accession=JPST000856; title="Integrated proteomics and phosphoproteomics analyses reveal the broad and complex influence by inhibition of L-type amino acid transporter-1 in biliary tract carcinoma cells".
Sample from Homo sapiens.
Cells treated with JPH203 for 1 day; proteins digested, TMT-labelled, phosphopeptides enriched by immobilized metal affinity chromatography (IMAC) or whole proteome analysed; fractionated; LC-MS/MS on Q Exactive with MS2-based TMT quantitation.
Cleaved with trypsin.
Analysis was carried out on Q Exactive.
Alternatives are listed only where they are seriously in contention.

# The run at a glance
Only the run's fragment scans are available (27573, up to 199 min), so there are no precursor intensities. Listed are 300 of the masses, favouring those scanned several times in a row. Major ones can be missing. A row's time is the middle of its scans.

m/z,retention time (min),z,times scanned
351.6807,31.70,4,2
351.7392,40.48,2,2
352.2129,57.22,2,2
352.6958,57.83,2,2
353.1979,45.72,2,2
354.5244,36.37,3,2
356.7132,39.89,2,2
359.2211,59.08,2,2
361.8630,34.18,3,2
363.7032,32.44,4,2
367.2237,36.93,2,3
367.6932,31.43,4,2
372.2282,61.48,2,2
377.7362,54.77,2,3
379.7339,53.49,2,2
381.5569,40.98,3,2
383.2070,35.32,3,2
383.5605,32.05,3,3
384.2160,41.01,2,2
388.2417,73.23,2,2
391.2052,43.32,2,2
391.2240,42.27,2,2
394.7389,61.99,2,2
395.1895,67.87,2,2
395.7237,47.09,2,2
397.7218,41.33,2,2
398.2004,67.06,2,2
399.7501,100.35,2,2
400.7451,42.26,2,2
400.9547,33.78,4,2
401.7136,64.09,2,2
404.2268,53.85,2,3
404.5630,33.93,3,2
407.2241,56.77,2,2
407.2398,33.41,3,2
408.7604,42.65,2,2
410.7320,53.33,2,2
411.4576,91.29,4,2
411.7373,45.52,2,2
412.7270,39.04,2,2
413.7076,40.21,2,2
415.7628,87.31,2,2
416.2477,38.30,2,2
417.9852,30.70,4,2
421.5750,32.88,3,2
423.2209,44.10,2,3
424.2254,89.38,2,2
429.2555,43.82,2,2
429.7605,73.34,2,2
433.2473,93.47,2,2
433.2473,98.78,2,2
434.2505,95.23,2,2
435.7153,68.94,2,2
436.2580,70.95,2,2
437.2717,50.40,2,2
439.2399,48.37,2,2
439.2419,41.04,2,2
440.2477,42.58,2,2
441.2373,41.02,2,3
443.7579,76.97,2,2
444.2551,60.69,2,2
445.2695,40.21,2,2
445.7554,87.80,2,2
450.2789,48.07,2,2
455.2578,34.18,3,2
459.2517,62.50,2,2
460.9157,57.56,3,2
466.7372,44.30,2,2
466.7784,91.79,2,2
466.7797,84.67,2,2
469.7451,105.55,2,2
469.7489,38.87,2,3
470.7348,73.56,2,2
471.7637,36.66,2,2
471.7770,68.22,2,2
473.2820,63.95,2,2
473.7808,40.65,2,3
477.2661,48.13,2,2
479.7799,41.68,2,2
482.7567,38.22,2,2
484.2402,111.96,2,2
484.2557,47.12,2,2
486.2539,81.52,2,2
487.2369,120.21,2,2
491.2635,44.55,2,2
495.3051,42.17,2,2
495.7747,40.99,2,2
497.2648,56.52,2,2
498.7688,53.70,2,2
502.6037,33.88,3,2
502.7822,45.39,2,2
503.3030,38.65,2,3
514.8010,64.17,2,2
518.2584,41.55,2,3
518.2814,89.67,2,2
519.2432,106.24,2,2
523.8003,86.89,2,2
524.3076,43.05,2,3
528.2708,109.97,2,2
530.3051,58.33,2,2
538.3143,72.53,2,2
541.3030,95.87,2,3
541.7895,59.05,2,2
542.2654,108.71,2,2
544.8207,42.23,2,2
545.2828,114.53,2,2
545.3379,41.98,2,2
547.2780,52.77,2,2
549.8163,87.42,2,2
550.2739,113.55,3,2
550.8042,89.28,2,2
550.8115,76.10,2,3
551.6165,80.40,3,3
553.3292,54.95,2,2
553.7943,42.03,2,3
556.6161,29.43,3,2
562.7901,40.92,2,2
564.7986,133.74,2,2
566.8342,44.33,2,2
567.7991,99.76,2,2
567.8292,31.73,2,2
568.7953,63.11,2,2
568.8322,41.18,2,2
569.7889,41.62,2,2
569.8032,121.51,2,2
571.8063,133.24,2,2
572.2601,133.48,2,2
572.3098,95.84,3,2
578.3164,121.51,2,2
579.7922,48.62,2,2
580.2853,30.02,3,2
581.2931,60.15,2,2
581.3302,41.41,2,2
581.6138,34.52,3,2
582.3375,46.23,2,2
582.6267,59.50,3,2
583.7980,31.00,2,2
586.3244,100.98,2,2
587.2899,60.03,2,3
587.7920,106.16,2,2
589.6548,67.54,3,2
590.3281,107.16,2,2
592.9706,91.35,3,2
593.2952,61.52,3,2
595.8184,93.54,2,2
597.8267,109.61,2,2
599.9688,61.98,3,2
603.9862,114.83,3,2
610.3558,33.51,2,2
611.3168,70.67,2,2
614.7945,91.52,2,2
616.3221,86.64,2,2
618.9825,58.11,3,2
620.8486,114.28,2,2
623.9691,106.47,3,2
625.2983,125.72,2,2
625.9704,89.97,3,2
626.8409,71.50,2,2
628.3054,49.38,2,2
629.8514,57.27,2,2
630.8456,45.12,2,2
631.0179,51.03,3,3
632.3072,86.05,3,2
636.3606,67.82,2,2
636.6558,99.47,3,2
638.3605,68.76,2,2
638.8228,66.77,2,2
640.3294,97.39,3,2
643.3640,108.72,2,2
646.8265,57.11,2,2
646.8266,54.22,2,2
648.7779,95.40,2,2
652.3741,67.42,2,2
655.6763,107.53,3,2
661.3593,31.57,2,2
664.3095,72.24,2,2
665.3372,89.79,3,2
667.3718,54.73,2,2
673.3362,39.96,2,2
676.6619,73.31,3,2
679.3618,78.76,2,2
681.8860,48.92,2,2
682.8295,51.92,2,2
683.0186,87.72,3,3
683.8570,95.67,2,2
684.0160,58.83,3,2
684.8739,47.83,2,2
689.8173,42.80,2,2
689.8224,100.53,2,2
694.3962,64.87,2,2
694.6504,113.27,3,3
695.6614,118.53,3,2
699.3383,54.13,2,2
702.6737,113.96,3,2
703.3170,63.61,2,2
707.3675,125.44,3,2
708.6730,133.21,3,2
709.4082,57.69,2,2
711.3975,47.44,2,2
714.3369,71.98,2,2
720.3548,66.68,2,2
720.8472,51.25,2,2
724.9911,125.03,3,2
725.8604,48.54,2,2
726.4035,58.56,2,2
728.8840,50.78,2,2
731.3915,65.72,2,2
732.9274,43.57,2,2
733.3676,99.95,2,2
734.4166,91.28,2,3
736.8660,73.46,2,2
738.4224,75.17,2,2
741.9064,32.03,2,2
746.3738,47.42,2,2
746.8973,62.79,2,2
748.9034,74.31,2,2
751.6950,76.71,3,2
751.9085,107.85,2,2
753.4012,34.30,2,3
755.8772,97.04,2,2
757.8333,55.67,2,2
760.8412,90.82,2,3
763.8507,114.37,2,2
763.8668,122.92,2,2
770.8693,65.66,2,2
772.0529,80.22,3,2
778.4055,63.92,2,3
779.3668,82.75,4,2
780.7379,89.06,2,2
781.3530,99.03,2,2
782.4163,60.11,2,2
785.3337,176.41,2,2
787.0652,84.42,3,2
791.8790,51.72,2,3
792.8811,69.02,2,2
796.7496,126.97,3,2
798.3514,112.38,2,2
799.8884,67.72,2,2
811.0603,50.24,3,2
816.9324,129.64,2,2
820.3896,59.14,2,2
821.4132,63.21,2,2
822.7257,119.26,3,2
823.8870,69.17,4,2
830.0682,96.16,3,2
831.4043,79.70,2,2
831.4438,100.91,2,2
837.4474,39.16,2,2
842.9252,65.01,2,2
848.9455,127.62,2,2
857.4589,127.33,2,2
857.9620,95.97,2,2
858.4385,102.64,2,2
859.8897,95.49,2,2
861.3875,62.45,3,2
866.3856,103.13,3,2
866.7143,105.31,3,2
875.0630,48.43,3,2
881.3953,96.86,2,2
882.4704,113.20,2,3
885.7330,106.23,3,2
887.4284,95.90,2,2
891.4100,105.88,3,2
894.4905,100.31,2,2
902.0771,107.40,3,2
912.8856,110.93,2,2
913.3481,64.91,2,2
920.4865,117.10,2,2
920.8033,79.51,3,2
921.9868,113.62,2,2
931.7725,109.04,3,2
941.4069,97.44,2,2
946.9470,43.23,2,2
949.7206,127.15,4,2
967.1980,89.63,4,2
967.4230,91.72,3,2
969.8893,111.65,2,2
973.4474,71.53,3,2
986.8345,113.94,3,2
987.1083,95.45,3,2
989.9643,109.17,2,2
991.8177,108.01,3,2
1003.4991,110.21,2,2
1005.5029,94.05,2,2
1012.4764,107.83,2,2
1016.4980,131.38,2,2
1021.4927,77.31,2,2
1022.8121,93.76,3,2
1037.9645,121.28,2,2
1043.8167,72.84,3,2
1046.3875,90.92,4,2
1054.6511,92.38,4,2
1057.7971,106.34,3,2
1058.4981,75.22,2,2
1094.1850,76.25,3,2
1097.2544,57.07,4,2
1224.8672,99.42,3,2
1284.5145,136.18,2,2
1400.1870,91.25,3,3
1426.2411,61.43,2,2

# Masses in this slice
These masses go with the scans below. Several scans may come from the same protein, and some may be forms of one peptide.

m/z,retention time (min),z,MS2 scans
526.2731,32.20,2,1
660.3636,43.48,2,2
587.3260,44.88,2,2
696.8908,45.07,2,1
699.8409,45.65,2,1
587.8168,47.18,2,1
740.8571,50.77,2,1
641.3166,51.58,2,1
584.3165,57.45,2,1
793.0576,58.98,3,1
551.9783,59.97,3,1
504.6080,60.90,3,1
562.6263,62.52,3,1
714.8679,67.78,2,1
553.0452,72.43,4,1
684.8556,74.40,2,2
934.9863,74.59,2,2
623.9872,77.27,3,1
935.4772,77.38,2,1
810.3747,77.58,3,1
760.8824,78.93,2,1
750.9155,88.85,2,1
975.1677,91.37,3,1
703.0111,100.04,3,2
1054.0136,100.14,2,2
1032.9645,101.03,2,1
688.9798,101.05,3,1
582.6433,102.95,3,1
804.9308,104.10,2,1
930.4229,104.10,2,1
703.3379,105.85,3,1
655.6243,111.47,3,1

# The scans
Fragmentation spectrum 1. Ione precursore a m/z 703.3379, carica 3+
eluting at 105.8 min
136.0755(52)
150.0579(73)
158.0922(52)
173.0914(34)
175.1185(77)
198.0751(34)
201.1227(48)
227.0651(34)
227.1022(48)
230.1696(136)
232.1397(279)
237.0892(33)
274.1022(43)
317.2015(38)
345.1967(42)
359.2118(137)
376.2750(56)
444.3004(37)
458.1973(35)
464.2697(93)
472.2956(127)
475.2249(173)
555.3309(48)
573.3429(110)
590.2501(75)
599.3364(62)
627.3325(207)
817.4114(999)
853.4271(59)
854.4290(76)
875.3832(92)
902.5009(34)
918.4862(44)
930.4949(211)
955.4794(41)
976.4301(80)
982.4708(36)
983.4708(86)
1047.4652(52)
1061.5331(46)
Peak labels: 175.1185 is y1; 232.1397 is y2; 475.2249 is y4; 590.2501 is y5; 875.3832 is y8; 976.4301 is y9; 1047.4652 is y10; 359.2118 is b1; 472.2956 is b2; 573.3429 is b3; 817.4114 is b5; 930.4949 is b6; 1061.5331 is b7; 158.0922 is y1-NH3; 458.1973 is y4-NH3; 555.3309 is b3-H2O; 444.3004 is a2; 902.5009 is a6; 173.0914 is int(AT); 274.1022 is int(TGD); 230.1696 is tag ion
Likeliest peptide: [TMT6plex]-EITEN[Deamidated]LMATGDLDQDGR
Chance of being right: 98%
Next best: none close
From: Plastin-2 (LCP1, P13796)

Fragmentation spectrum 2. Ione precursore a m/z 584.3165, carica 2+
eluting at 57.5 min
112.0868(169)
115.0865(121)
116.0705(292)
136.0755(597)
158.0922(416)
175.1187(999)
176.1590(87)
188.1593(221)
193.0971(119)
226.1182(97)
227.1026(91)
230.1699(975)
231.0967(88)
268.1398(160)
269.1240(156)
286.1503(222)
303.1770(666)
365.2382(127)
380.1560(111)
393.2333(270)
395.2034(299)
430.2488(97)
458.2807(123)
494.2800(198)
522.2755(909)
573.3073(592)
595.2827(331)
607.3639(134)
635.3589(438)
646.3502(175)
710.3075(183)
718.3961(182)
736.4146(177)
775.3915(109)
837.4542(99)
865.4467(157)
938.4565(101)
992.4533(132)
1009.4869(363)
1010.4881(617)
Peak labels: 175.1187 is y1; 303.1770 is y2; 646.3502 is y5; 775.3915 is y6; 393.2333 is b1; 522.2755 is b2; 635.3589 is b3; 865.4467 is b5; 158.0922 is y1-NH3; 286.1503 is y2-NH3; 718.3961 is b4-H2O; 365.2382 is a1; 494.2800 is a2; 607.3639 is a3; 837.4542 is a5; 231.0967 is int(TE); 112.0868 is imm. R-NH3; 136.0755 is imm. Y; 230.1699 is tag ion
Likeliest peptide: [TMT6plex]-YEITEQR
Chance of being right: 99%
Next best: none close
From: Large ribosomal subunit protein eL6 (RPL6, Q02878)

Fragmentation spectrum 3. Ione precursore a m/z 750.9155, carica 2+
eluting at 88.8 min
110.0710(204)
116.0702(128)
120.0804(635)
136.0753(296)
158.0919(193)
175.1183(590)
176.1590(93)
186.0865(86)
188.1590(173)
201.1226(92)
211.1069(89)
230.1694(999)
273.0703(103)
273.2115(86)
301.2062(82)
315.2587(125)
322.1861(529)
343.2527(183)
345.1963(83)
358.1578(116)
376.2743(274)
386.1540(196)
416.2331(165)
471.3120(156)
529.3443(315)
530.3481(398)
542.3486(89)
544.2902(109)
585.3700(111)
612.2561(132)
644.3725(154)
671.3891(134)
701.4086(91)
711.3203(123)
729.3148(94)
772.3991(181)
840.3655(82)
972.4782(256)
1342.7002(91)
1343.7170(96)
Peak labels: 175.1183 is y1; 529.3443 is y4; 644.3725 is y5; 343.2527 is b1; 471.3120 is b2; 542.3486 is b3; 671.3891 is b4; 972.4782 is b7; 158.0919 is y1-NH3; 315.2587 is a1; 230.1694 is tag ion
Likeliest peptide: [TMT6plex]-LQAEADDLQIR
Chance of being right: 99%
Next best: none close
From: Golgin subfamily A member 3 (GOLGA3, Q08378)

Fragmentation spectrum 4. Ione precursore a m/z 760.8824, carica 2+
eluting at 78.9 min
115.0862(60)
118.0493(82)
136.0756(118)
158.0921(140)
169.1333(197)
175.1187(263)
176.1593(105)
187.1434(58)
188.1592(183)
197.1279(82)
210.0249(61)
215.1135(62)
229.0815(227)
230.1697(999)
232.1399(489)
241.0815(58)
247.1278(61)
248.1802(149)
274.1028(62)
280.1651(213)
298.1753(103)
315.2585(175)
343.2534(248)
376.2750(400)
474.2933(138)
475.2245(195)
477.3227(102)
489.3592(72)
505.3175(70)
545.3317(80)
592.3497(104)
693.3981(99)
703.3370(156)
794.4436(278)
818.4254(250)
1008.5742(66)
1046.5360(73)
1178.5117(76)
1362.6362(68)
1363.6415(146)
Against scan 1, this peptide measures about 587.24 Da lighter. Shared peaks include that scan's y1, y2 and y4. Shifted by that mass: that scan's b6 to 343.2534 (b1 here), b7 to 474.2933 (b2 here).
Peak labels: 175.1187 is y1; 232.1399 is y2; 475.2245 is y4; 703.3370 is y6; 1178.5117 is y11; 343.2534 is b1; 474.2933 is b2; 545.3317 is b3; 818.4254 is b6; 1046.5360 is b8; 158.0921 is y1-NH3; 215.1135 is y2-NH3; 315.2585 is a1; 274.1028 is int(TGD); 230.1697 is tag ion
Likeliest peptide: [TMT6plex]-LMATGDLDQDGR
Chance of being right: 99%
Next best: none close
From: Plastin-2 (LCP1, P13796)

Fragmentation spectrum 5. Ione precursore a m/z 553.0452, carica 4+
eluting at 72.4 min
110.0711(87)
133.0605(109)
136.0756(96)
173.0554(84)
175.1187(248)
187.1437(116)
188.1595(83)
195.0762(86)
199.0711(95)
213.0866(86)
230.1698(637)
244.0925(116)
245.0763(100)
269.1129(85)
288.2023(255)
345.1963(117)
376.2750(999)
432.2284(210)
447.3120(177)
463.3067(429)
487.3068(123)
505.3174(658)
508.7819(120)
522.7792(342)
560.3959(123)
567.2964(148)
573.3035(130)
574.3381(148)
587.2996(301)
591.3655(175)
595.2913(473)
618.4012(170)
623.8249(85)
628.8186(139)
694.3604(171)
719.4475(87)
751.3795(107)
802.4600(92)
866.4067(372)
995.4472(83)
Peak labels: 376.2750 is y1; 505.3174 is y2; 618.4012 is y3; 719.4475 is y4; 522.7792 is b7^2; 587.2996 is b8^2; 487.3068 is y2-H2O; 628.8186 is b9-H2O^2; 230.1698 is tag ion
Likeliest peptide: [TMT6plex]-RLEEGTEETSETLEK[TMT6plex]
Chance of being right: 90%
Next best: none close
From: Golgin subfamily A member 3 (GOLGA3, Q08378)

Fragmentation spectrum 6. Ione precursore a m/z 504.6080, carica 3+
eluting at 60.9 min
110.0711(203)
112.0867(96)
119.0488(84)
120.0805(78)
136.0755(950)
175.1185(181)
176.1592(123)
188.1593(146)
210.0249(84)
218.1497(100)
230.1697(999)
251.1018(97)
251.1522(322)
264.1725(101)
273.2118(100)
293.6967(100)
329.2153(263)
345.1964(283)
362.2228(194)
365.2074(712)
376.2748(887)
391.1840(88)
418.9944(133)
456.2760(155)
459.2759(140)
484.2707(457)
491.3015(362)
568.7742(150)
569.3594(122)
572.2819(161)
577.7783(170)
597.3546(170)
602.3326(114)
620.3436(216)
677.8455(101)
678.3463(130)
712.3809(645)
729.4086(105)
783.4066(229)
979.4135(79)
Peak labels: 376.2748 is y1; 491.3015 is y2; 620.3436 is y3; 783.4066 is y4; 345.1964 is b1; 251.1522 is b2^2; 729.4086 is b4; 365.2074 is b4^2; 568.7742 is b7^2; 602.3326 is y3-H2O; 484.2707 is b2-NH3; 597.3546 is b3-NH3; 712.3809 is b4-NH3; 112.0867 is imm. R-NH3; 136.0755 is imm. Y; 230.1697 is tag ion
Likeliest peptide: [TMT6plex]-DRLDYEDK[TMT6plex]
Chance of being right: 99%
Next best: none close
From: Liprin-beta-1 (PPFIBP1, Q86W92)

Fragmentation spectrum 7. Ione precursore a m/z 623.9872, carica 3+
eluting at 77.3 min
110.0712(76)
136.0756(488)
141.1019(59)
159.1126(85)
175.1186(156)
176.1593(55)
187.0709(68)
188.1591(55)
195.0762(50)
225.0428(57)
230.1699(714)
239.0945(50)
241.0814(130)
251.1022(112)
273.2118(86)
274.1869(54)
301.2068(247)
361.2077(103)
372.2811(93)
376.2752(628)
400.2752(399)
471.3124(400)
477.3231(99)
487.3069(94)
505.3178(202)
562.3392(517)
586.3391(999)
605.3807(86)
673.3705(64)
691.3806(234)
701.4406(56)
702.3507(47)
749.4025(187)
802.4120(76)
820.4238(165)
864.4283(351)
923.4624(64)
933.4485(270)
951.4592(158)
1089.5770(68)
Peak labels: 376.2752 is y1; 505.3178 is y2; 562.3392 is y3; 691.3806 is y4; 820.4238 is y5; 301.2068 is b1; 400.2752 is b2; 471.3124 is b3; 586.3391 is b4; 749.4025 is b5; 864.4283 is b6; 951.4592 is b7; 487.3069 is y2-H2O; 673.3705 is y4-H2O; 802.4120 is y5-H2O; 933.4485 is b7-H2O; 273.2118 is a1; 372.2811 is a2; 923.4624 is a7; 187.0709 is int(AN[Deamidated]); 136.0756 is imm. Y; 230.1699 is tag ion
Likeliest peptide: [TMT6plex]-AVAN[Deamidated]YDSVEEGEK[TMT6plex]
Chance of being right: 99%
Next best: none close
From: Peroxisomal multifunctional enzyme type 2 (HSD17B4, P51659)

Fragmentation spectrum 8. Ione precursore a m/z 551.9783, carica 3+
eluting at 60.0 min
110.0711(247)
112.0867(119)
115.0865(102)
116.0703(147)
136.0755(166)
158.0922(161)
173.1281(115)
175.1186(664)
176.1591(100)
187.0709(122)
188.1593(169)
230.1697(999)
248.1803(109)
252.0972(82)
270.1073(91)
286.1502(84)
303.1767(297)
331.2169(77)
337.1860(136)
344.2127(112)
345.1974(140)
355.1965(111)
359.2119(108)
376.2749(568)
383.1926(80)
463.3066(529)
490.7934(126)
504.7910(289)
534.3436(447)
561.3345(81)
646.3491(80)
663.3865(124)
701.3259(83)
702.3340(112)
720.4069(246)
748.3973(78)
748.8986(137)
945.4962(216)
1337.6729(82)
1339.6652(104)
Compared with scan 2, the neutral mass is about 486.29 Da heavier. Recurring here: scan 2's y1, y2 and y5.
Peak labels: 175.1186 is y1; 303.1767 is y2; 646.3491 is y5; 359.2119 is b1; 504.7910 is b4^2; 561.3345 is b5^2; 158.0922 is y1-NH3; 286.1502 is y2-NH3; 331.2169 is a1; 112.0867 is imm. R-NH3; 136.0755 is imm. Y; 230.1697 is tag ion
Likeliest peptide: [TMT6plex]-EK[TMT6plex]YEITEQR
Chance of being right: 99%
Next best: none close
From: Large ribosomal subunit protein eL6 (RPL6, Q02878)

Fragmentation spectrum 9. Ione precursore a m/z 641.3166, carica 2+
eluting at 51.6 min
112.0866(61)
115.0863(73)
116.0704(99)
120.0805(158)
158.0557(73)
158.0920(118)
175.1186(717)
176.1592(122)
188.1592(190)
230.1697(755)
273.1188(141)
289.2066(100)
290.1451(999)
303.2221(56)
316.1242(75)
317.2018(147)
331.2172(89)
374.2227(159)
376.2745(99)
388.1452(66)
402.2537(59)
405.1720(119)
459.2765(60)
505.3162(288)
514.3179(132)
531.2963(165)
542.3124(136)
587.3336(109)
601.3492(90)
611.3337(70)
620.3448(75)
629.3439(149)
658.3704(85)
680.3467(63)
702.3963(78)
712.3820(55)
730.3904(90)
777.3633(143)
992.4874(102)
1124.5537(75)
Peak labels: 175.1186 is y1; 290.1451 is y2; 405.1720 is y3; 317.2018 is b1; 374.2227 is b2; 542.3124 is b4; 629.3439 is b5; 730.3904 is b6; 992.4874 is b8; 158.0920 is y1-NH3; 273.1188 is y2-NH3; 388.1452 is y3-NH3; 611.3337 is b5-H2O; 712.3820 is b6-H2O; 289.2066 is a1; 514.3179 is a4; 601.3492 is a5; 702.3963 is a6; 112.0866 is imm. R-NH3; 120.0805 is imm. F; 230.1697 is tag ion
Likeliest peptide: [TMT6plex]-SGPASTFN[Deamidated]DR
Chance of being right: 99%
Next best: none close
From: Leucine--tRNA ligase, cytoplasmic (LARS1, Q9P2J5)

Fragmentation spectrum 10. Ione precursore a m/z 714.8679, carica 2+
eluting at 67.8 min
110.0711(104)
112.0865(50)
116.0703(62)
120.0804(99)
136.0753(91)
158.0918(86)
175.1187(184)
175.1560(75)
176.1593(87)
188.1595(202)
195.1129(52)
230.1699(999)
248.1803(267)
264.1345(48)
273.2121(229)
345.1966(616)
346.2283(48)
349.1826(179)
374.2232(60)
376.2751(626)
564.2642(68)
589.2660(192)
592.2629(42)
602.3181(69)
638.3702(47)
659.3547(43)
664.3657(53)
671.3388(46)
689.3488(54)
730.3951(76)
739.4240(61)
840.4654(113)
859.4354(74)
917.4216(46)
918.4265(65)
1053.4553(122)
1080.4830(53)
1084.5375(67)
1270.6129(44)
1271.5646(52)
Peak labels: 376.2751 is y1; 638.3702 is y3; 739.4240 is y4; 840.4654 is y5; 1084.5375 is y7; 345.1966 is b1; 589.2660 is b3; 1053.4553 is b7; 120.0804 is imm. F; 230.1699 is tag ion
Likeliest peptide: [TMT6plex]-N[Deamidated]EDTTFDK[TMT6plex]
Chance of being right: 99%
Next best: none close
From: RNA helicase aquarius (AQR, O60306)

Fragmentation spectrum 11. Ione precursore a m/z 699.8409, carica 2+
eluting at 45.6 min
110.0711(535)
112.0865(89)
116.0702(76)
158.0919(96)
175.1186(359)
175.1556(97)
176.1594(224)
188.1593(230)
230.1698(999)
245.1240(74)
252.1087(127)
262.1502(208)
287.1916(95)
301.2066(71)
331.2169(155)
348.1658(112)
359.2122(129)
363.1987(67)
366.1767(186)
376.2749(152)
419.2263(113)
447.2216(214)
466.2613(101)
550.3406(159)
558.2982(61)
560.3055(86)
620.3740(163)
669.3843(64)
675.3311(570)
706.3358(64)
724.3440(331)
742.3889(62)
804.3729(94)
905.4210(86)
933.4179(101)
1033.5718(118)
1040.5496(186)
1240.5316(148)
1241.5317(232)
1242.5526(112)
Peak labels: none
Likeliest peptide: unidentified

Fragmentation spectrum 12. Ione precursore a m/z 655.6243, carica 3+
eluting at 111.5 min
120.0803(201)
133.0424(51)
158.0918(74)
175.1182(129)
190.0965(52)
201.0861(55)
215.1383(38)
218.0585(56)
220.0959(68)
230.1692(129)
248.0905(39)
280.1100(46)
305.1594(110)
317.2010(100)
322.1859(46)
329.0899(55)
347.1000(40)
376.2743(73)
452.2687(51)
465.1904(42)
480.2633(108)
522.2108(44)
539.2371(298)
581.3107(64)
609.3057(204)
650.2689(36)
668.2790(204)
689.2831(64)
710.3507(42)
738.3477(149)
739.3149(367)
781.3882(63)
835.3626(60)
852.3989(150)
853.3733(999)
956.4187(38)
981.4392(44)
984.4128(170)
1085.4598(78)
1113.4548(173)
Peak labels: 175.1182 is y1; 322.1859 is y2; 539.2371 is y4; 668.2790 is y5; 739.3149 is y6; 852.3989 is y7; 981.4392 is y8; 317.2010 is b1; 480.2633 is b2; 609.3057 is b3; 738.3477 is b4; 853.3733 is b5; 984.4128 is b6; 1113.4548 is b7; 158.0918 is y1-NH3; 305.1594 is y2-NH3; 465.1904 is y3-NH3; 522.2108 is y4-NH3; 650.2689 is y5-H2O; 835.3626 is b5-H2O; 452.2687 is a2; 581.3107 is a3; 710.3507 is a4; 956.4187 is a6; 1085.4598 is a7; 201.0861 is int(AE); 218.0585 is int(GC[Carbamidomethyl]); 329.0899 is int(EGC[Carbamidomethyl]-H2O); 347.1000 is int(EGC[Carbamidomethyl]); 120.0803 is imm. F; 133.0424 is imm. C(cam); 230.1692 is tag ion
Likeliest peptide: [TMT6plex]-SYEEDMEIAEGC[Carbamidomethyl]FR
Chance of being right: 99%
Next best: none close
From: RNA helicase aquarius (AQR, O60306)

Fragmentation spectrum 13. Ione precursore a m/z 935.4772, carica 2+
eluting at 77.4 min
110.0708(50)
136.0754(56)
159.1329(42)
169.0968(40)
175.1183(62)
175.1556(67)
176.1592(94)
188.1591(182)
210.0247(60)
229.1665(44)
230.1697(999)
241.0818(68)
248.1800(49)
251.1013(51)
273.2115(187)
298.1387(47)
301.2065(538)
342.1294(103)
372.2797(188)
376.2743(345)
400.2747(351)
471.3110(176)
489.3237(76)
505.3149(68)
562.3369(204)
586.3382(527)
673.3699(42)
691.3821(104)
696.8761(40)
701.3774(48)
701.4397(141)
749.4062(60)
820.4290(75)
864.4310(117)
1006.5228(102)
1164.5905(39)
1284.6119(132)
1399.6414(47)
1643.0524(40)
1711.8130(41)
The same neutral mass as scan 7, at another charge and at about the same time. Shared peaks include scan 7's b4, b5, b6, y1, y2, y3, y4 and y5.
Peak labels: 376.2743 is y1; 505.3149 is y2; 562.3369 is y3; 691.3821 is y4; 820.4290 is y5; 1006.5228 is y7; 1284.6119 is y9; 1399.6414 is y10; 301.2065 is b1; 400.2747 is b2; 471.3110 is b3; 586.3382 is b4; 749.4062 is b5; 864.4310 is b6; 673.3699 is y4-H2O; 273.2115 is a1; 372.2797 is a2; 136.0754 is imm. Y; 230.1697 is tag ion
Likeliest peptide: [TMT6plex]-AVAN[Deamidated]YDSVEEGEK[TMT6plex]
Chance of being right: 99%
Next best: none close
From: Peroxisomal multifunctional enzyme type 2 (HSD17B4, P51659)

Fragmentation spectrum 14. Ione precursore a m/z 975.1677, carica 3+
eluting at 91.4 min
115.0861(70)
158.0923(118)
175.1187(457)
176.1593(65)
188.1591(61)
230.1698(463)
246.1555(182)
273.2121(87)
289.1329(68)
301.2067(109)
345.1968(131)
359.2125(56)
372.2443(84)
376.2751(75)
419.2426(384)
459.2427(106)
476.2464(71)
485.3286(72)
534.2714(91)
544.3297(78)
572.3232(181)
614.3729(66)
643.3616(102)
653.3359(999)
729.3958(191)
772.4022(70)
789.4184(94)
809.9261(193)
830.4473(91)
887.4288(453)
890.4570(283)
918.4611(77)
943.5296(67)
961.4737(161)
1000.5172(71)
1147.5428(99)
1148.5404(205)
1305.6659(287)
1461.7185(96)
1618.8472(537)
Peak labels: none
Likeliest peptide: unassigned

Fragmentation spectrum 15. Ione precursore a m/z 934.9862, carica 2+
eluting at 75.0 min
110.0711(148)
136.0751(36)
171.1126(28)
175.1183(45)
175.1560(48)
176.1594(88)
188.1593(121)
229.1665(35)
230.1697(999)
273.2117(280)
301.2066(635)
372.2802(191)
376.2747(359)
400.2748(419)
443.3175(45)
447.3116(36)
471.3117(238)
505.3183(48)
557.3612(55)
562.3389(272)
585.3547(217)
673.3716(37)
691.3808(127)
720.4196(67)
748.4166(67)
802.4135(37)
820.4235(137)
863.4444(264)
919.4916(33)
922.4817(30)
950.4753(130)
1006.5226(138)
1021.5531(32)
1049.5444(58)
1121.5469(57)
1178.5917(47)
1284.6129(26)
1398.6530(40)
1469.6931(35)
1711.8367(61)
Relative to scan 7, the neutral mass is about 0.98 Da lighter. Shared peaks include that scan's b1, b2, b3, y1, y2, y3, y4 and y5. Moved by the same mass: that scan's b4 to 585.3547, b5 to 748.4166, b6 to 863.4444, b7 to 950.4753.
Peak labels: 376.2747 is y1; 505.3183 is y2; 562.3389 is y3; 691.3808 is y4; 820.4235 is y5; 919.4916 is y6; 1006.5226 is y7; 1121.5469 is y8; 1284.6129 is y9; 1398.6530 is y10; 1469.6931 is y11; 301.2066 is b1; 400.2748 is b2; 471.3117 is b3; 585.3547 is b4; 748.4166 is b5; 863.4444 is b6; 950.4753 is b7; 1049.5444 is b8; 1178.5917 is b9; 673.3716 is y4-H2O; 802.4135 is y5-H2O; 273.2117 is a1; 372.2802 is a2; 443.3175 is a3; 557.3612 is a4; 720.4196 is a5; 922.4817 is a7; 1021.5531 is a8; 171.1126 is int(VA); 136.0751 is imm. Y; 230.1697 is tag ion
Likeliest peptide: [TMT6plex]-AVANYDSVEEGEK[TMT6plex]
Chance of being right: 99%
Next best: none close
From: Peroxisomal multifunctional enzyme type 2 (HSD17B4, P51659)

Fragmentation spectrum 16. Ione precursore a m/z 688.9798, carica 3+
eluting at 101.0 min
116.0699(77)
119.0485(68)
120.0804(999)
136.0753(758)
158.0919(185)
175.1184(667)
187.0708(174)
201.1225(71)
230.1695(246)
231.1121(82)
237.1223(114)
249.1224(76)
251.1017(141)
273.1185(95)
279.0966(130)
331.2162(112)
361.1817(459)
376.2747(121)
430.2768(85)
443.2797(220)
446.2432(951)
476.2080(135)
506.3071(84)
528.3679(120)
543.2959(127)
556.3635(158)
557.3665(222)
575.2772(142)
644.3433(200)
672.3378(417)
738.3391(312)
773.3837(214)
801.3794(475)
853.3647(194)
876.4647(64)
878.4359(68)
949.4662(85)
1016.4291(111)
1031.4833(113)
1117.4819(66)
Peak labels: 175.1184 is y1; 361.1817 is y3; 476.2080 is y4; 575.2772 is y5; 738.3391 is y6; 853.3647 is y7; 1016.4291 is y8; 1117.4819 is y9; 331.2162 is b1; 446.2432 is b2; 543.2959 is b3; 672.3378 is b4; 801.3794 is b5; 158.0919 is y1-NH3; 273.1185 is y2-NH3; 1031.4833 is b7-H2O; 644.3433 is a4; 773.3837 is a5; 187.0708 is int(DA); 231.1121 is int(FT-H2O); 249.1224 is int(FT); 251.1017 is int(YD-CO); 279.0966 is int(YD); 120.0804 is imm. F; 136.0753 is imm. Y; 230.1695 is tag ion
Likeliest peptide: [TMT6plex]-TDPEEFTYDYVDADR
Chance of being right: 99%
Next best: none close
From: Actin filament-associated protein 1-like 2 (AFAP1L2, Q8N4X5)

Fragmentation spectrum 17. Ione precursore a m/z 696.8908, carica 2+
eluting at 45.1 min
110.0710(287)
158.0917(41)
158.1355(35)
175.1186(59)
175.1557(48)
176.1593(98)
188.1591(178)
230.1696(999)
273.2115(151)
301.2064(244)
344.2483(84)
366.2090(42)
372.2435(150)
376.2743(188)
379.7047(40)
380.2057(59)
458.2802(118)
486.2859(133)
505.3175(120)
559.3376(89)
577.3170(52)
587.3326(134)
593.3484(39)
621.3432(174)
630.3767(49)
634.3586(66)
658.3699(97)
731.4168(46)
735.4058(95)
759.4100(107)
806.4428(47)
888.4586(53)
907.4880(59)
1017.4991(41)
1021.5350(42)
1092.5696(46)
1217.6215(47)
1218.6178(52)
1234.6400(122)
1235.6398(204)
Peak labels: 376.2743 is y1; 505.3175 is y2; 634.3586 is y3; 735.4058 is y4; 806.4428 is y5; 907.4880 is y6; 1021.5350 is y7; 1092.5696 is y8; 301.2064 is b1; 372.2435 is b2; 486.2859 is b3; 587.3326 is b4; 658.3699 is b5; 759.4100 is b6; 888.4586 is b7; 1017.4991 is b8; 273.2115 is a1; 344.2483 is a2; 559.3376 is a4; 630.3767 is a5; 230.1696 is tag ion
Likeliest peptide: [TMT6plex]-AANTATEEK[TMT6plex]
Chance of being right: 99%
Next best: none close
From: Protein ELYS (AHCTF1, Q8WYP5)

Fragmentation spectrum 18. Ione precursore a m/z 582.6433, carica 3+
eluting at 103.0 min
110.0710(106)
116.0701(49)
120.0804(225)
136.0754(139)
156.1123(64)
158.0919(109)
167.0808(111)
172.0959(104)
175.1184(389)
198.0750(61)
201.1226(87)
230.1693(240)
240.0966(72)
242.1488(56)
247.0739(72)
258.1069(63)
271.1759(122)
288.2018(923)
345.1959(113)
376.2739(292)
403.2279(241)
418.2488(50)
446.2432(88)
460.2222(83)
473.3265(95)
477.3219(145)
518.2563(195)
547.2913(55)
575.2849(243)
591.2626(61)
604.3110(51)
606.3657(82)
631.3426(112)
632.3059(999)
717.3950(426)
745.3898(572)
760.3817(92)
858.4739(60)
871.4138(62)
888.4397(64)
Peak labels: 175.1184 is y1; 288.2018 is y2; 403.2279 is y3; 518.2563 is y4; 631.3426 is y5; 760.3817 is y6; 888.4397 is y7; 345.1959 is b1; 446.2432 is b2; 575.2849 is b3; 632.3059 is b4; 745.3898 is b5; 858.4739 is b6; 158.0919 is y1-NH3; 271.1759 is y2-NH3; 871.4138 is y7-NH3; 418.2488 is a2; 547.2913 is a3; 604.3110 is a4; 717.3950 is a5; 240.0966 is int(QE-H2O); 242.1488 is int(IQ); 258.1069 is int(QE); 230.1693 is tag ion
Likeliest peptide: [TMT6plex]-DTEGLIQEIN[Deamidated]DLR
Chance of being right: 99%
Next best: none close
From: Liprin-beta-1 (PPFIBP1, Q86W92)

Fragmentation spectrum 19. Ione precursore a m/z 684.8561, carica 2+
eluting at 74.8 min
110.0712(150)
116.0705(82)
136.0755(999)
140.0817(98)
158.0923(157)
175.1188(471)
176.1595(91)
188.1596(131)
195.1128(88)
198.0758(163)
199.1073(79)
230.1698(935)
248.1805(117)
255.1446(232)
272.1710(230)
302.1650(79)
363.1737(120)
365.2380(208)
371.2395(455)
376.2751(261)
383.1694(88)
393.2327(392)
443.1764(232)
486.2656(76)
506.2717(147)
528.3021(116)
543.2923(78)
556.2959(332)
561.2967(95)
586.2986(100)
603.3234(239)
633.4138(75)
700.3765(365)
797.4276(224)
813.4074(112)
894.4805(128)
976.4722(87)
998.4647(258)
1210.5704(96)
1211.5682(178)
Peak labels: 175.1188 is y1; 272.1710 is y2; 371.2395 is y3; 486.2656 is y4; 813.4074 is y7; 976.4722 is y8; 393.2327 is b1; 556.2959 is b2; 998.4647 is b6; 158.0923 is y1-NH3; 255.1446 is y2-NH3; 365.2380 is a1; 528.3021 is a2; 199.1073 is int(PT); 443.1764 is int(PTED); 136.0755 is imm. Y; 230.1698 is tag ion
Likeliest peptide: [TMT6plex]-YYPTEDVPR
Chance of being right: 99%
Next best: none close
From: Large ribosomal subunit protein eL6 (RPL6, Q02878)

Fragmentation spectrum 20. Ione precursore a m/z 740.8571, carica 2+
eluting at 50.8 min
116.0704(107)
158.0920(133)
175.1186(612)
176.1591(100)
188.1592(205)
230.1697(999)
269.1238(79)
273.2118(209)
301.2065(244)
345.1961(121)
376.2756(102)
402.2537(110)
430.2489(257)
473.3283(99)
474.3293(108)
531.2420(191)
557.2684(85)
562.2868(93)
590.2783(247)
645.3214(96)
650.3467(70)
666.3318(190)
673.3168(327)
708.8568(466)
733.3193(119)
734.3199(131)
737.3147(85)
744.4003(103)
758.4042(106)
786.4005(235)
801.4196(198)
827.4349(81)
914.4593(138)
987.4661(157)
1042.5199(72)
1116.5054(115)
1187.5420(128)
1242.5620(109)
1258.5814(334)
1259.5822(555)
Peak labels: 175.1186 is y1; 744.4003 is y6; 301.2065 is b1; 430.2489 is b2; 590.2783 is b3; 737.3147 is b4; 158.0920 is y1-NH3; 827.4349 is y7-CH4SO; 987.4661 is y8-CH4SO; 1116.5054 is y9-CH4SO; 673.3168 is b4-CH4SO; 786.4005 is b5-CH4SO; 914.4593 is b6-CH4SO; 1042.5199 is b7-CH4SO; 273.2118 is a1; 402.2537 is a2; 562.2868 is a3; 708.8568 is parent-CH4SO^2; 230.1697 is tag ion
Likeliest peptide: [TMT6plex]-AEC[Carbamidomethyl]M[Oxidation]LQQAER
Chance of being right: 99%
Next best: none close
From: Plastin-2 (LCP1, P13796)

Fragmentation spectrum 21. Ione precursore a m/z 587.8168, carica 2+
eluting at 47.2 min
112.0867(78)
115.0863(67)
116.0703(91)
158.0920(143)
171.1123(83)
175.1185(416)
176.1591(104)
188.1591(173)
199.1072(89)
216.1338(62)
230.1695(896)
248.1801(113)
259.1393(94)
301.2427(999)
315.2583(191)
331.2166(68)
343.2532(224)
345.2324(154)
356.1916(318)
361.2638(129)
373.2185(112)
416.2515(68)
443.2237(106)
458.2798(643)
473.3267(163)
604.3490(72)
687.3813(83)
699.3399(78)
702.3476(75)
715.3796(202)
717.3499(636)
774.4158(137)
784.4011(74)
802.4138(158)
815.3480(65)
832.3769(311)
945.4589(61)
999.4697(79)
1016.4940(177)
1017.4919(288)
Peak labels: 175.1185 is y1; 373.2185 is y3; 717.3499 is y6; 832.3769 is y7; 343.2532 is b1; 458.2798 is b2; 715.3796 is b4; 802.4138 is b5; 158.0920 is y1-NH3; 259.1393 is y2-NH3; 356.1916 is y3-NH3; 443.2237 is y4-NH3; 699.3399 is y6-H2O; 815.3480 is y7-NH3; 784.4011 is b5-H2O; 315.2583 is a1; 687.3813 is a4; 774.4158 is a5; 171.1123 is int(PT-CO); 199.1072 is int(PT); 112.0867 is imm. R-NH3; 230.1695 is tag ion
Likeliest peptide: [TMT6plex]-LN[Deamidated]EQSPTR
Chance of being right: 99%
Next best: none close
From: Vesicle-trafficking protein SEC22b (SEC22B, O75396)

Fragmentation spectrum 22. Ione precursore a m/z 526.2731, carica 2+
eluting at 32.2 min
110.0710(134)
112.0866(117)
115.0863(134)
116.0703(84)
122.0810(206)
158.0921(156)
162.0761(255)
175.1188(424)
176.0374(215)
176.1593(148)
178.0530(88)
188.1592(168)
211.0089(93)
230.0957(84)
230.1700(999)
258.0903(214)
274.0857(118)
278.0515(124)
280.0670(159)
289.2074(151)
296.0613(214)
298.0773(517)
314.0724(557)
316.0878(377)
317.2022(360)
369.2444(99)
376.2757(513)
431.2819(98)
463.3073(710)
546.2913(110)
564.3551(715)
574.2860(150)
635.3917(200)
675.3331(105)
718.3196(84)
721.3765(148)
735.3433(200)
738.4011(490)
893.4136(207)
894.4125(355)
Peak labels: 175.1188 is y1; 735.3433 is y6; 317.2022 is b1; 574.2860 is b3; 675.3331 is b4; 158.0921 is y1-NH3; 718.3196 is y6-NH3; 289.2074 is a1; 546.2913 is a3; 112.0866 is imm. R-NH3; 230.1700 is tag ion
Likeliest peptide: [TMT6plex]-SPC[Carbamidomethyl]TTTR
Chance of being right: 98%
Next best: none close
From: Tumor necrosis factor receptor superfamily member 10A (TNFRSF10A, O00220) (or a close relative)

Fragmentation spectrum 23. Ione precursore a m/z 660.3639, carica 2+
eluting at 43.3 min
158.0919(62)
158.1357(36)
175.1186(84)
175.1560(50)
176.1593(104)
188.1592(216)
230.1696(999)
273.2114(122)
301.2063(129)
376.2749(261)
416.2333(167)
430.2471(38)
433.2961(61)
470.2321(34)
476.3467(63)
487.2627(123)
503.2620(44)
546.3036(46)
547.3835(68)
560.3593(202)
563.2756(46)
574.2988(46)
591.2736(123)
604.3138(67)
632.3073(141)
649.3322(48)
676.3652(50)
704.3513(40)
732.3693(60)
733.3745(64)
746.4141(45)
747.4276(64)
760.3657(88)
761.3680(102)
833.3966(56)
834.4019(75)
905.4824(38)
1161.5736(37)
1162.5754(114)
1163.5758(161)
Peak labels: 376.2749 is y1; 560.3593 is y3; 301.2063 is b1; 416.2333 is b2; 503.2620 is b3; 632.3073 is b4; 760.3657 is b5; 273.2114 is a1; 604.3138 is a4; 732.3693 is a5; 230.1696 is tag ion
Likeliest peptide: [TMT6plex]-ADSEQPSK[TMT6plex]
Chance of being right: 75%
Next best: other [25%]
From: Deoxynucleoside triphosphate triphosphohydrolase SAMHD1 (SAMHD1, Q9Y3Z3), if the peptide is right

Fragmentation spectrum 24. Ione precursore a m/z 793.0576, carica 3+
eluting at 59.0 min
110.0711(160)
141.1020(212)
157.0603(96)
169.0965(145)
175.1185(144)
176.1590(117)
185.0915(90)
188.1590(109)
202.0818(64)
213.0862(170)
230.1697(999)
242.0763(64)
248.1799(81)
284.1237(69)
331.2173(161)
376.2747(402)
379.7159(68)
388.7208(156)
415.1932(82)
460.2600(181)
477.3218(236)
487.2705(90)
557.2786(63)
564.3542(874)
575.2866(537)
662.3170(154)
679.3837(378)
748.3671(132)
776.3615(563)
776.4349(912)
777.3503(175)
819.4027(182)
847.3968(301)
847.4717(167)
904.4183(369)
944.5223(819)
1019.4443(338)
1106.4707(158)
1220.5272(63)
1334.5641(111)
Peak labels: 376.2747 is y1; 477.3218 is y2; 564.3542 is y3; 679.3837 is y4; 776.4349 is y5; 388.7208 is y5^2; 847.4717 is y6; 944.5223 is y7; 331.2173 is b1; 460.2600 is b2; 575.2866 is b3; 662.3170 is b4; 776.3615 is b5; 847.3968 is b6; 904.4183 is b7; 1019.4443 is b8; 1106.4707 is b9; 1220.5272 is b11; 1334.5641 is b12; 379.7159 is y5-H2O^2; 557.2786 is b3-H2O; 748.3671 is a5; 819.4027 is a6; 141.1020 is int(PA-CO); 169.0965 is int(PA); 185.0915 is int(PD-CO); 202.0818 is int(SN); 213.0862 is int(PD); 284.1237 is int(APD); 230.1697 is tag ion
Likeliest peptide: [TMT6plex]-TEDSNAGN[Deamidated]SGGNVPAPDSTK[TMT6plex]
Chance of being right: 99%
Next best: none close
From: Golgin subfamily A member 3 (GOLGA3, Q08378)

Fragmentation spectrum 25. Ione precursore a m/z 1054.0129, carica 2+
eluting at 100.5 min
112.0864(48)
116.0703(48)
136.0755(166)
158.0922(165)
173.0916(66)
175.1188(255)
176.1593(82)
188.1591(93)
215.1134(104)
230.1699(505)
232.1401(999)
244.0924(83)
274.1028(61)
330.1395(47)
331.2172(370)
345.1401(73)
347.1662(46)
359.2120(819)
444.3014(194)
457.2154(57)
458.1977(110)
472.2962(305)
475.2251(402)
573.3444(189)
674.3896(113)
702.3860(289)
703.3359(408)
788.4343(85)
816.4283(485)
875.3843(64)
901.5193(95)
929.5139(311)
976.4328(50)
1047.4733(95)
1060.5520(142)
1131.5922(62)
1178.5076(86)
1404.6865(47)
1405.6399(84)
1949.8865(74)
Relative to scan 1, this peptide measures about 0.98 Da lighter. Shared peaks include scan 1's b2, b3, y1, y2, y4, y8, y9 and y10. Moved by the same mass: scan 1's b5 to 816.4283, b6 to 929.5139, b7 to 1060.5520.
Peak labels: 175.1188 is y1; 232.1401 is y2; 347.1662 is y3; 475.2251 is y4; 703.3359 is y6; 875.3843 is y8; 976.4328 is y9; 1047.4733 is y10; 1178.5076 is y11; 1405.6399 is y13; 359.2120 is b1; 472.2962 is b2; 573.3444 is b3; 702.3860 is b4; 816.4283 is b5; 929.5139 is b6; 1060.5520 is b7; 1131.5922 is b8; 1404.6865 is b11; 158.0922 is y1-NH3; 215.1134 is y2-NH3; 330.1395 is y3-NH3; 457.2154 is y4-H2O; 458.1977 is y4-NH3; 331.2172 is a1; 444.3014 is a2; 674.3896 is a4; 788.4343 is a5; 901.5193 is a6; 173.0916 is int(AT); 244.0924 is int(EN); 274.1028 is int(TGD); 345.1401 is int(TEN); 112.0864 is imm. R-NH3; 230.1699 is tag ion
Likeliest peptide: [TMT6plex]-EITENLMATGDLDQDGR
Chance of being right: 99%
Next best: none close
From: Plastin-2 (LCP1, P13796)

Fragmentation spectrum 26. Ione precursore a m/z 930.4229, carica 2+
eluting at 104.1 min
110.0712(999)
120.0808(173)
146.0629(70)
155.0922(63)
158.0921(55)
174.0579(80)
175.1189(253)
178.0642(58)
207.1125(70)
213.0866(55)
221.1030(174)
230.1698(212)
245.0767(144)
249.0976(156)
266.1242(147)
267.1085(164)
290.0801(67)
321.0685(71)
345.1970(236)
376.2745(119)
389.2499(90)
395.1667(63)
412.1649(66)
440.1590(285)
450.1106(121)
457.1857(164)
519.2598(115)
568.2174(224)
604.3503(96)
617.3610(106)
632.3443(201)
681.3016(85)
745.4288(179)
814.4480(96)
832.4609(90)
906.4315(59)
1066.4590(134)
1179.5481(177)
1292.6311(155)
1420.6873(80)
Peak labels: 175.1189 is y1; 389.2499 is y3; 617.3610 is y5; 906.4315 is y7; 1066.4590 is y8; 1179.5481 is y9; 1292.6311 is y10; 1420.6873 is y11; 174.0579 is b1; 440.1590 is b3; 568.2174 is b4; 681.3016 is b5; 158.0921 is y1-NH3; 146.0629 is a1; 412.1649 is a3; 249.0976 is int(EH-H2O); 266.1242 is int(HQ); 267.1085 is int(EH); 290.0801 is int(C[Carbamidomethyl]E); 321.0685 is int(C[Carbamidomethyl]C[Carbamidomethyl]); 395.1667 is int(EHQ); 450.1106 is int(C[Carbamidomethyl]C[Carbamidomethyl]E); 110.0712 is imm. H
Likeliest peptide: [Acetyl]-MEHQLLC[Carbamidomethyl]C[Carbamidomethyl]EVETIR
Chance of being right: 99%
Next best: none close
From: G1/S-specific cyclin-D1 (CCND1, P24385)

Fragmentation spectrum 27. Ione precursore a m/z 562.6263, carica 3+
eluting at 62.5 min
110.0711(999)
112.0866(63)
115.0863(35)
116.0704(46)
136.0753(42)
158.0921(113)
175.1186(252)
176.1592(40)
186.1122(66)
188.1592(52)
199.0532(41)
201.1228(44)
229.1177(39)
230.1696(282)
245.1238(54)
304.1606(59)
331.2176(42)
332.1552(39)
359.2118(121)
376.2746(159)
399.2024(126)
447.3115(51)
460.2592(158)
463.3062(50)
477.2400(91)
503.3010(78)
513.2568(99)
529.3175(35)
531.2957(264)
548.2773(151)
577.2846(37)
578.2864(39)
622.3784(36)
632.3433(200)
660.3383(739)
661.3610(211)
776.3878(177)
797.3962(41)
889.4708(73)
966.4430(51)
Peak labels: 175.1186 is y1; 477.2400 is y5; 548.2773 is y6; 661.3610 is y7; 776.3878 is y8; 889.4708 is y9; 578.2864 is y11^2; 359.2118 is b1; 460.2592 is b2; 531.2957 is b3; 660.3383 is b4; 797.3962 is b5; 399.2024 is b5^2; 513.2568 is b7^2; 158.0921 is y1-NH3; 245.1238 is y2-NH3; 332.1552 is y3-NH3; 331.2176 is a1; 503.3010 is a3; 632.3433 is a4; 201.1228 is int(LD-CO); 229.1177 is int(LD); 110.0711 is imm. H; 112.0866 is imm. R-NH3; 230.1696 is tag ion
Likeliest peptide: [TMT6plex]-ETAEHLDLAGASSR
Chance of being right: 99%
Next best: none close
From: Liprin-beta-1 (PPFIBP1, Q86W92)

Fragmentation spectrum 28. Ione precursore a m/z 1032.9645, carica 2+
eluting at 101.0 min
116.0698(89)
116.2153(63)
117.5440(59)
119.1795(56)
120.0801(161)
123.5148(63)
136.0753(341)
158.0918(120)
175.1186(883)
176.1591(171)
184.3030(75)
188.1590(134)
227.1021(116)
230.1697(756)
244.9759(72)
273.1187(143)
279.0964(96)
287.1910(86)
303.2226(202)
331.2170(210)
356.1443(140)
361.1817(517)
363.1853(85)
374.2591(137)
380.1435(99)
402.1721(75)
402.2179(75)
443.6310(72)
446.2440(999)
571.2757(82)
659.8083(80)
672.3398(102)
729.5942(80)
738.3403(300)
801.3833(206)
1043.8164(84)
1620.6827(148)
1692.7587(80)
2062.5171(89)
The same neutral mass as scan 16, in a different charge state and at about the same time. The peaks in common include that scan's b1, b2, b4, b5, y1, y3 and y6.
Peak labels: 175.1186 is y1; 361.1817 is y3; 738.3403 is y6; 331.2170 is b1; 446.2440 is b2; 672.3398 is b4; 801.3833 is b5; 158.0918 is y1-NH3; 273.1187 is y2-NH3; 303.2226 is a1; 227.1021 is int(PE); 279.0964 is int(YD); 356.1443 is int(PEE); 380.1435 is int(TYD); 120.0801 is imm. F; 136.0753 is imm. Y; 230.1697 is tag ion
Likeliest peptide: [TMT6plex]-TDPEEFTYDYVDADR
Chance of being right: 99%
Next best: none close
From: Actin filament-associated protein 1-like 2 (AFAP1L2, Q8N4X5)

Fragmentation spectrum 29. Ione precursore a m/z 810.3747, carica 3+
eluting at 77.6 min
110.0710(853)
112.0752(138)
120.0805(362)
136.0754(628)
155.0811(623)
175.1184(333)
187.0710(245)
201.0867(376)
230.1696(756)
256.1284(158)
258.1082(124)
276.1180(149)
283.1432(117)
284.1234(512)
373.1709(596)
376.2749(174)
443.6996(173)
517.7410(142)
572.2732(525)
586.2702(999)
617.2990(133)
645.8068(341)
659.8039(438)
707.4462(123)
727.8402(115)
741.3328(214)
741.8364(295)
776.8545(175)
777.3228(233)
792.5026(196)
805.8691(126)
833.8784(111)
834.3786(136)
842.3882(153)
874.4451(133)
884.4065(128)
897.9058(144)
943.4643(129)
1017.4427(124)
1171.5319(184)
Peak labels: 276.1180 is y3; 373.1709 is y4; 874.4451 is b5; 517.7410 is b6^2; 1171.5319 is b7; 586.2702 is b7^2; 659.8039 is b8^2; 741.3328 is b9^2; 776.8545 is b10^2; 833.8784 is b12^2; 897.9058 is b13^2; 201.0867 is y2-H2O; 258.1082 is y3-H2O; 1017.4427 is b6-NH3; 155.0811 is int(PG); 187.0710 is int(GE); 284.1234 is int(PGE); 110.0710 is imm. H; 120.0805 is imm. F; 136.0754 is imm. Y; 230.1696 is tag ion; 741.8364 is b9^2 isotope; 834.3786 is b12^2 isotope
Likeliest peptide: [TMT6plex]-TREEEC[Carbamidomethyl]HFYAGGQVYPGEA
Chance of being right: 99%
Next best: none close
From: Peroxiredoxin-4 (PRDX4, Q13162)

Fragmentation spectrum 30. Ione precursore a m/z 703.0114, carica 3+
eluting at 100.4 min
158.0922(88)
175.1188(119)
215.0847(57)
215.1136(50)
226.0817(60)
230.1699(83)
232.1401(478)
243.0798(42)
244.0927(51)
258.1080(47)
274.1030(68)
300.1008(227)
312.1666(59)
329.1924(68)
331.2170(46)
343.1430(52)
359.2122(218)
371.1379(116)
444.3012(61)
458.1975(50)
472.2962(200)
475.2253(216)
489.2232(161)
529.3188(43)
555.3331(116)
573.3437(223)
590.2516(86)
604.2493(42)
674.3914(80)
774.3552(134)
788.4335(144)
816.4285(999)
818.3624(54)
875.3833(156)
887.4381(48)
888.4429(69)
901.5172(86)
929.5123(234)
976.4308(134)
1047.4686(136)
Same neutral mass as scan 25, at another charge and at about the same time. The peaks in common include scan 25's b5, b6, y1, y2, y4, y8, y9 and y10.
Peak labels: 175.1188 is y1; 232.1401 is y2; 475.2253 is y4; 590.2516 is y5; 818.3624 is y7; 875.3833 is y8; 976.4308 is y9; 1047.4686 is y10; 359.2122 is b1; 472.2962 is b2; 573.3437 is b3; 816.4285 is b5; 929.5123 is b6; 158.0922 is y1-NH3; 215.1136 is y2-NH3; 458.1975 is y4-NH3; 555.3331 is b3-H2O; 331.2170 is a1; 444.3012 is a2; 788.4335 is a5; 901.5172 is a6; 226.0817 is int(EN-H2O); 244.0927 is int(EN); 274.1030 is int(TGD); 230.1699 is tag ion
Likeliest peptide: [TMT6plex]-EITENLMATGDLDQDGR
Chance of being right: 99%
Next best: none close
From: Plastin-2 (LCP1, P13796)

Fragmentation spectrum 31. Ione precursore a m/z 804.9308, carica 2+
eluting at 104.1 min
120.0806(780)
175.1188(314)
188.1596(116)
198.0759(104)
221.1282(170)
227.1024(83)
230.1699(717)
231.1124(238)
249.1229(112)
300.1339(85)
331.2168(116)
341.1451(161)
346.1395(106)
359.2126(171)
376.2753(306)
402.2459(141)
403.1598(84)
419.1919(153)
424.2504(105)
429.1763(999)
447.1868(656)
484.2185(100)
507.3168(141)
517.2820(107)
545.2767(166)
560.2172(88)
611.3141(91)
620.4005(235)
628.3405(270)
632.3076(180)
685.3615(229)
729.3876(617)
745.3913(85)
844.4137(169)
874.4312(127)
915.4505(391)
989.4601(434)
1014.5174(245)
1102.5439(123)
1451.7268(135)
Peak labels: 376.2753 is y1; 507.3168 is y2; 620.4005 is y3; 359.2126 is b1; 545.2767 is b3; 632.3076 is b4; 745.3913 is b5; 874.4312 is b6; 989.4601 is b7; 1102.5439 is b8; 331.2168 is a1; 517.2820 is a3; 230.1699 is tag ion
Likeliest peptide: [TMT6plex]-EGESLEDLMK[TMT6plex]
Chance of being right: 99%
Next best: none close
From: Plastin-2 (LCP1, P13796)

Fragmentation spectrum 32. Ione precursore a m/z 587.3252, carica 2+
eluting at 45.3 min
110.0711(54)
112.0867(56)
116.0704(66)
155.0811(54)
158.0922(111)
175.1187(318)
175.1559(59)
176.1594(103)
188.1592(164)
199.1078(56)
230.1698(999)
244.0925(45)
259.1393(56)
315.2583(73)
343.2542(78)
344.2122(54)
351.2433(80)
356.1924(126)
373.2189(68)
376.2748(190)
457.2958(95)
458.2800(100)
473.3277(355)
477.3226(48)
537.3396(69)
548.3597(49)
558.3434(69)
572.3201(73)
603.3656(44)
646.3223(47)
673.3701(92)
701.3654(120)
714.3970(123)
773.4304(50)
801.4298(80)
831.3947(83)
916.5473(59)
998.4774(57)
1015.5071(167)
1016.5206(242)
Against scan 21, the neutral mass is about 0.98 Da lighter. Recurring here: scan 21's b1, y1 and y3. Moved by the same mass: scan 21's b2 to 457.2958, b4 to 714.3970, b5 to 801.4298, y7 to 831.3947.
Peak labels: 175.1187 is y1; 373.2189 is y3; 831.3947 is y7; 343.2542 is b1; 457.2958 is b2; 714.3970 is b4; 801.4298 is b5; 158.0922 is y1-NH3; 259.1393 is y2-NH3; 356.1924 is y3-NH3; 315.2583 is a1; 558.3434 is a3; 773.4304 is a5; 112.0867 is imm. R-NH3; 230.1698 is tag ion
Likeliest peptide: [TMT6plex]-LNEQSPTR
Chance of being right: 95%
Next best: none close
From: Vesicle-trafficking protein SEC22b (SEC22B, O75396)

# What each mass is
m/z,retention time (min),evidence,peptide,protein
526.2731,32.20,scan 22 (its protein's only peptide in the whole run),[TMT6plex]-SPC[Carbamidomethyl]TTTR,TNFRSF10A (or a close relative) (rests on one peptide)
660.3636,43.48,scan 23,[TMT6plex]-ADSEQPSK[TMT6plex] (uncertain),"SAMHD1, if the peptide is right"
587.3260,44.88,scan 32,[TMT6plex]-LNEQSPTR,SEC22B
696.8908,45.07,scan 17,[TMT6plex]-AANTATEEK[TMT6plex],AHCTF1
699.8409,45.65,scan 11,unassigned,-
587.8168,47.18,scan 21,[TMT6plex]-LN[Deamidated]EQSPTR,SEC22B
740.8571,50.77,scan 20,[TMT6plex]-AEC[Carbamidomethyl]M[Oxidation]LQQAER,LCP1
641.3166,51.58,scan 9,[TMT6plex]-SGPASTFN[Deamidated]DR,LARS1
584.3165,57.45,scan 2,[TMT6plex]-YEITEQR,RPL6
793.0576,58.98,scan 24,[TMT6plex]-TEDSNAGN[Deamidated]SGGNVPAPDSTK[TMT6plex],GOLGA3
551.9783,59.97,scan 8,[TMT6plex]-EK[TMT6plex]YEITEQR,RPL6
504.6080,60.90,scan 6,[TMT6plex]-DRLDYEDK[TMT6plex],PPFIBP1
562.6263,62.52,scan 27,[TMT6plex]-ETAEHLDLAGASSR,PPFIBP1
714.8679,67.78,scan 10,[TMT6plex]-N[Deamidated]EDTTFDK[TMT6plex],AQR
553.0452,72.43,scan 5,[TMT6plex]-RLEEGTEETSETLEK[TMT6plex],GOLGA3
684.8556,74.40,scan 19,[TMT6plex]-YYPTEDVPR,RPL6
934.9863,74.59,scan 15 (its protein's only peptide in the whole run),[TMT6plex]-AVANYDSVEEGEK[TMT6plex],HSD17B4 (rests on one peptide)
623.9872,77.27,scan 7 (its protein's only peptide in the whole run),[TMT6plex]-AVAN[Deamidated]YDSVEEGEK[TMT6plex],HSD17B4 (rests on one peptide)
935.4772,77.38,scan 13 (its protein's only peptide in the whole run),[TMT6plex]-AVAN[Deamidated]YDSVEEGEK[TMT6plex],HSD17B4 (rests on one peptide)
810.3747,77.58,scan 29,[TMT6plex]-TREEEC[Carbamidomethyl]HFYAGGQVYPGEA,PRDX4
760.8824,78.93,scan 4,[TMT6plex]-LMATGDLDQDGR,LCP1
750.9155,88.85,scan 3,[TMT6plex]-LQAEADDLQIR,GOLGA3
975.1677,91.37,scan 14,unassigned,-
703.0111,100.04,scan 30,[TMT6plex]-EITENLMATGDLDQDGR,LCP1
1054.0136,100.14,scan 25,[TMT6plex]-EITENLMATGDLDQDGR,LCP1
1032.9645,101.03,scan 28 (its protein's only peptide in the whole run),[TMT6plex]-TDPEEFTYDYVDADR,AFAP1L2 (rests on one peptide)
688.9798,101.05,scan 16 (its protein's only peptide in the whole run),[TMT6plex]-TDPEEFTYDYVDADR,AFAP1L2 (rests on one peptide)
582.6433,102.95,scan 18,[TMT6plex]-DTEGLIQEIN[Deamidated]DLR,PPFIBP1
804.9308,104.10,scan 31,[TMT6plex]-EGESLEDLMK[TMT6plex],LCP1
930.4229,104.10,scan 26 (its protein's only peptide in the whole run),[Acetyl]-MEHQLLC[Carbamidomethyl]C[Carbamidomethyl]EVETIR,CCND1 (rests on one peptide)
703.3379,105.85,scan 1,[TMT6plex]-EITEN[Deamidated]LMATGDLDQDGR,LCP1
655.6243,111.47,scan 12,[TMT6plex]-SYEEDMEIAEGC[Carbamidomethyl]FR,AQR

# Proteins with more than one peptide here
- Scans 1, 4, 20, 25, 30 and 31: 4 peptides of Plastin-2 (LCP1, P13796). These scans cover residues 52-68, 254-263 and 334-343 of its 627 residues.
- Scans 2, 8 and 19: 3 peptides of Large ribosomal subunit protein eL6 (RPL6, Q02878). These scans cover residues 115-123 and 238-246 of its 288 residues.
- Scans 3, 5 and 24: 3 peptides of Golgin subfamily A member 3 (GOLGA3, Q08378). These scans cover residues 251-270, 798-812 and 1233-1243 of its 1498 residues.
- Scans 6, 18 and 27: 3 peptides of Liprin-beta-1 (PPFIBP1, Q86W92). These scans cover residues 189-196, 199-211 and 550-563 of its 1011 residues.
- Scans 10 and 12: 2 peptides of RNA helicase aquarius (AQR, O60306). These scans cover residues 393-400 and 986-999 of its 1485 residues.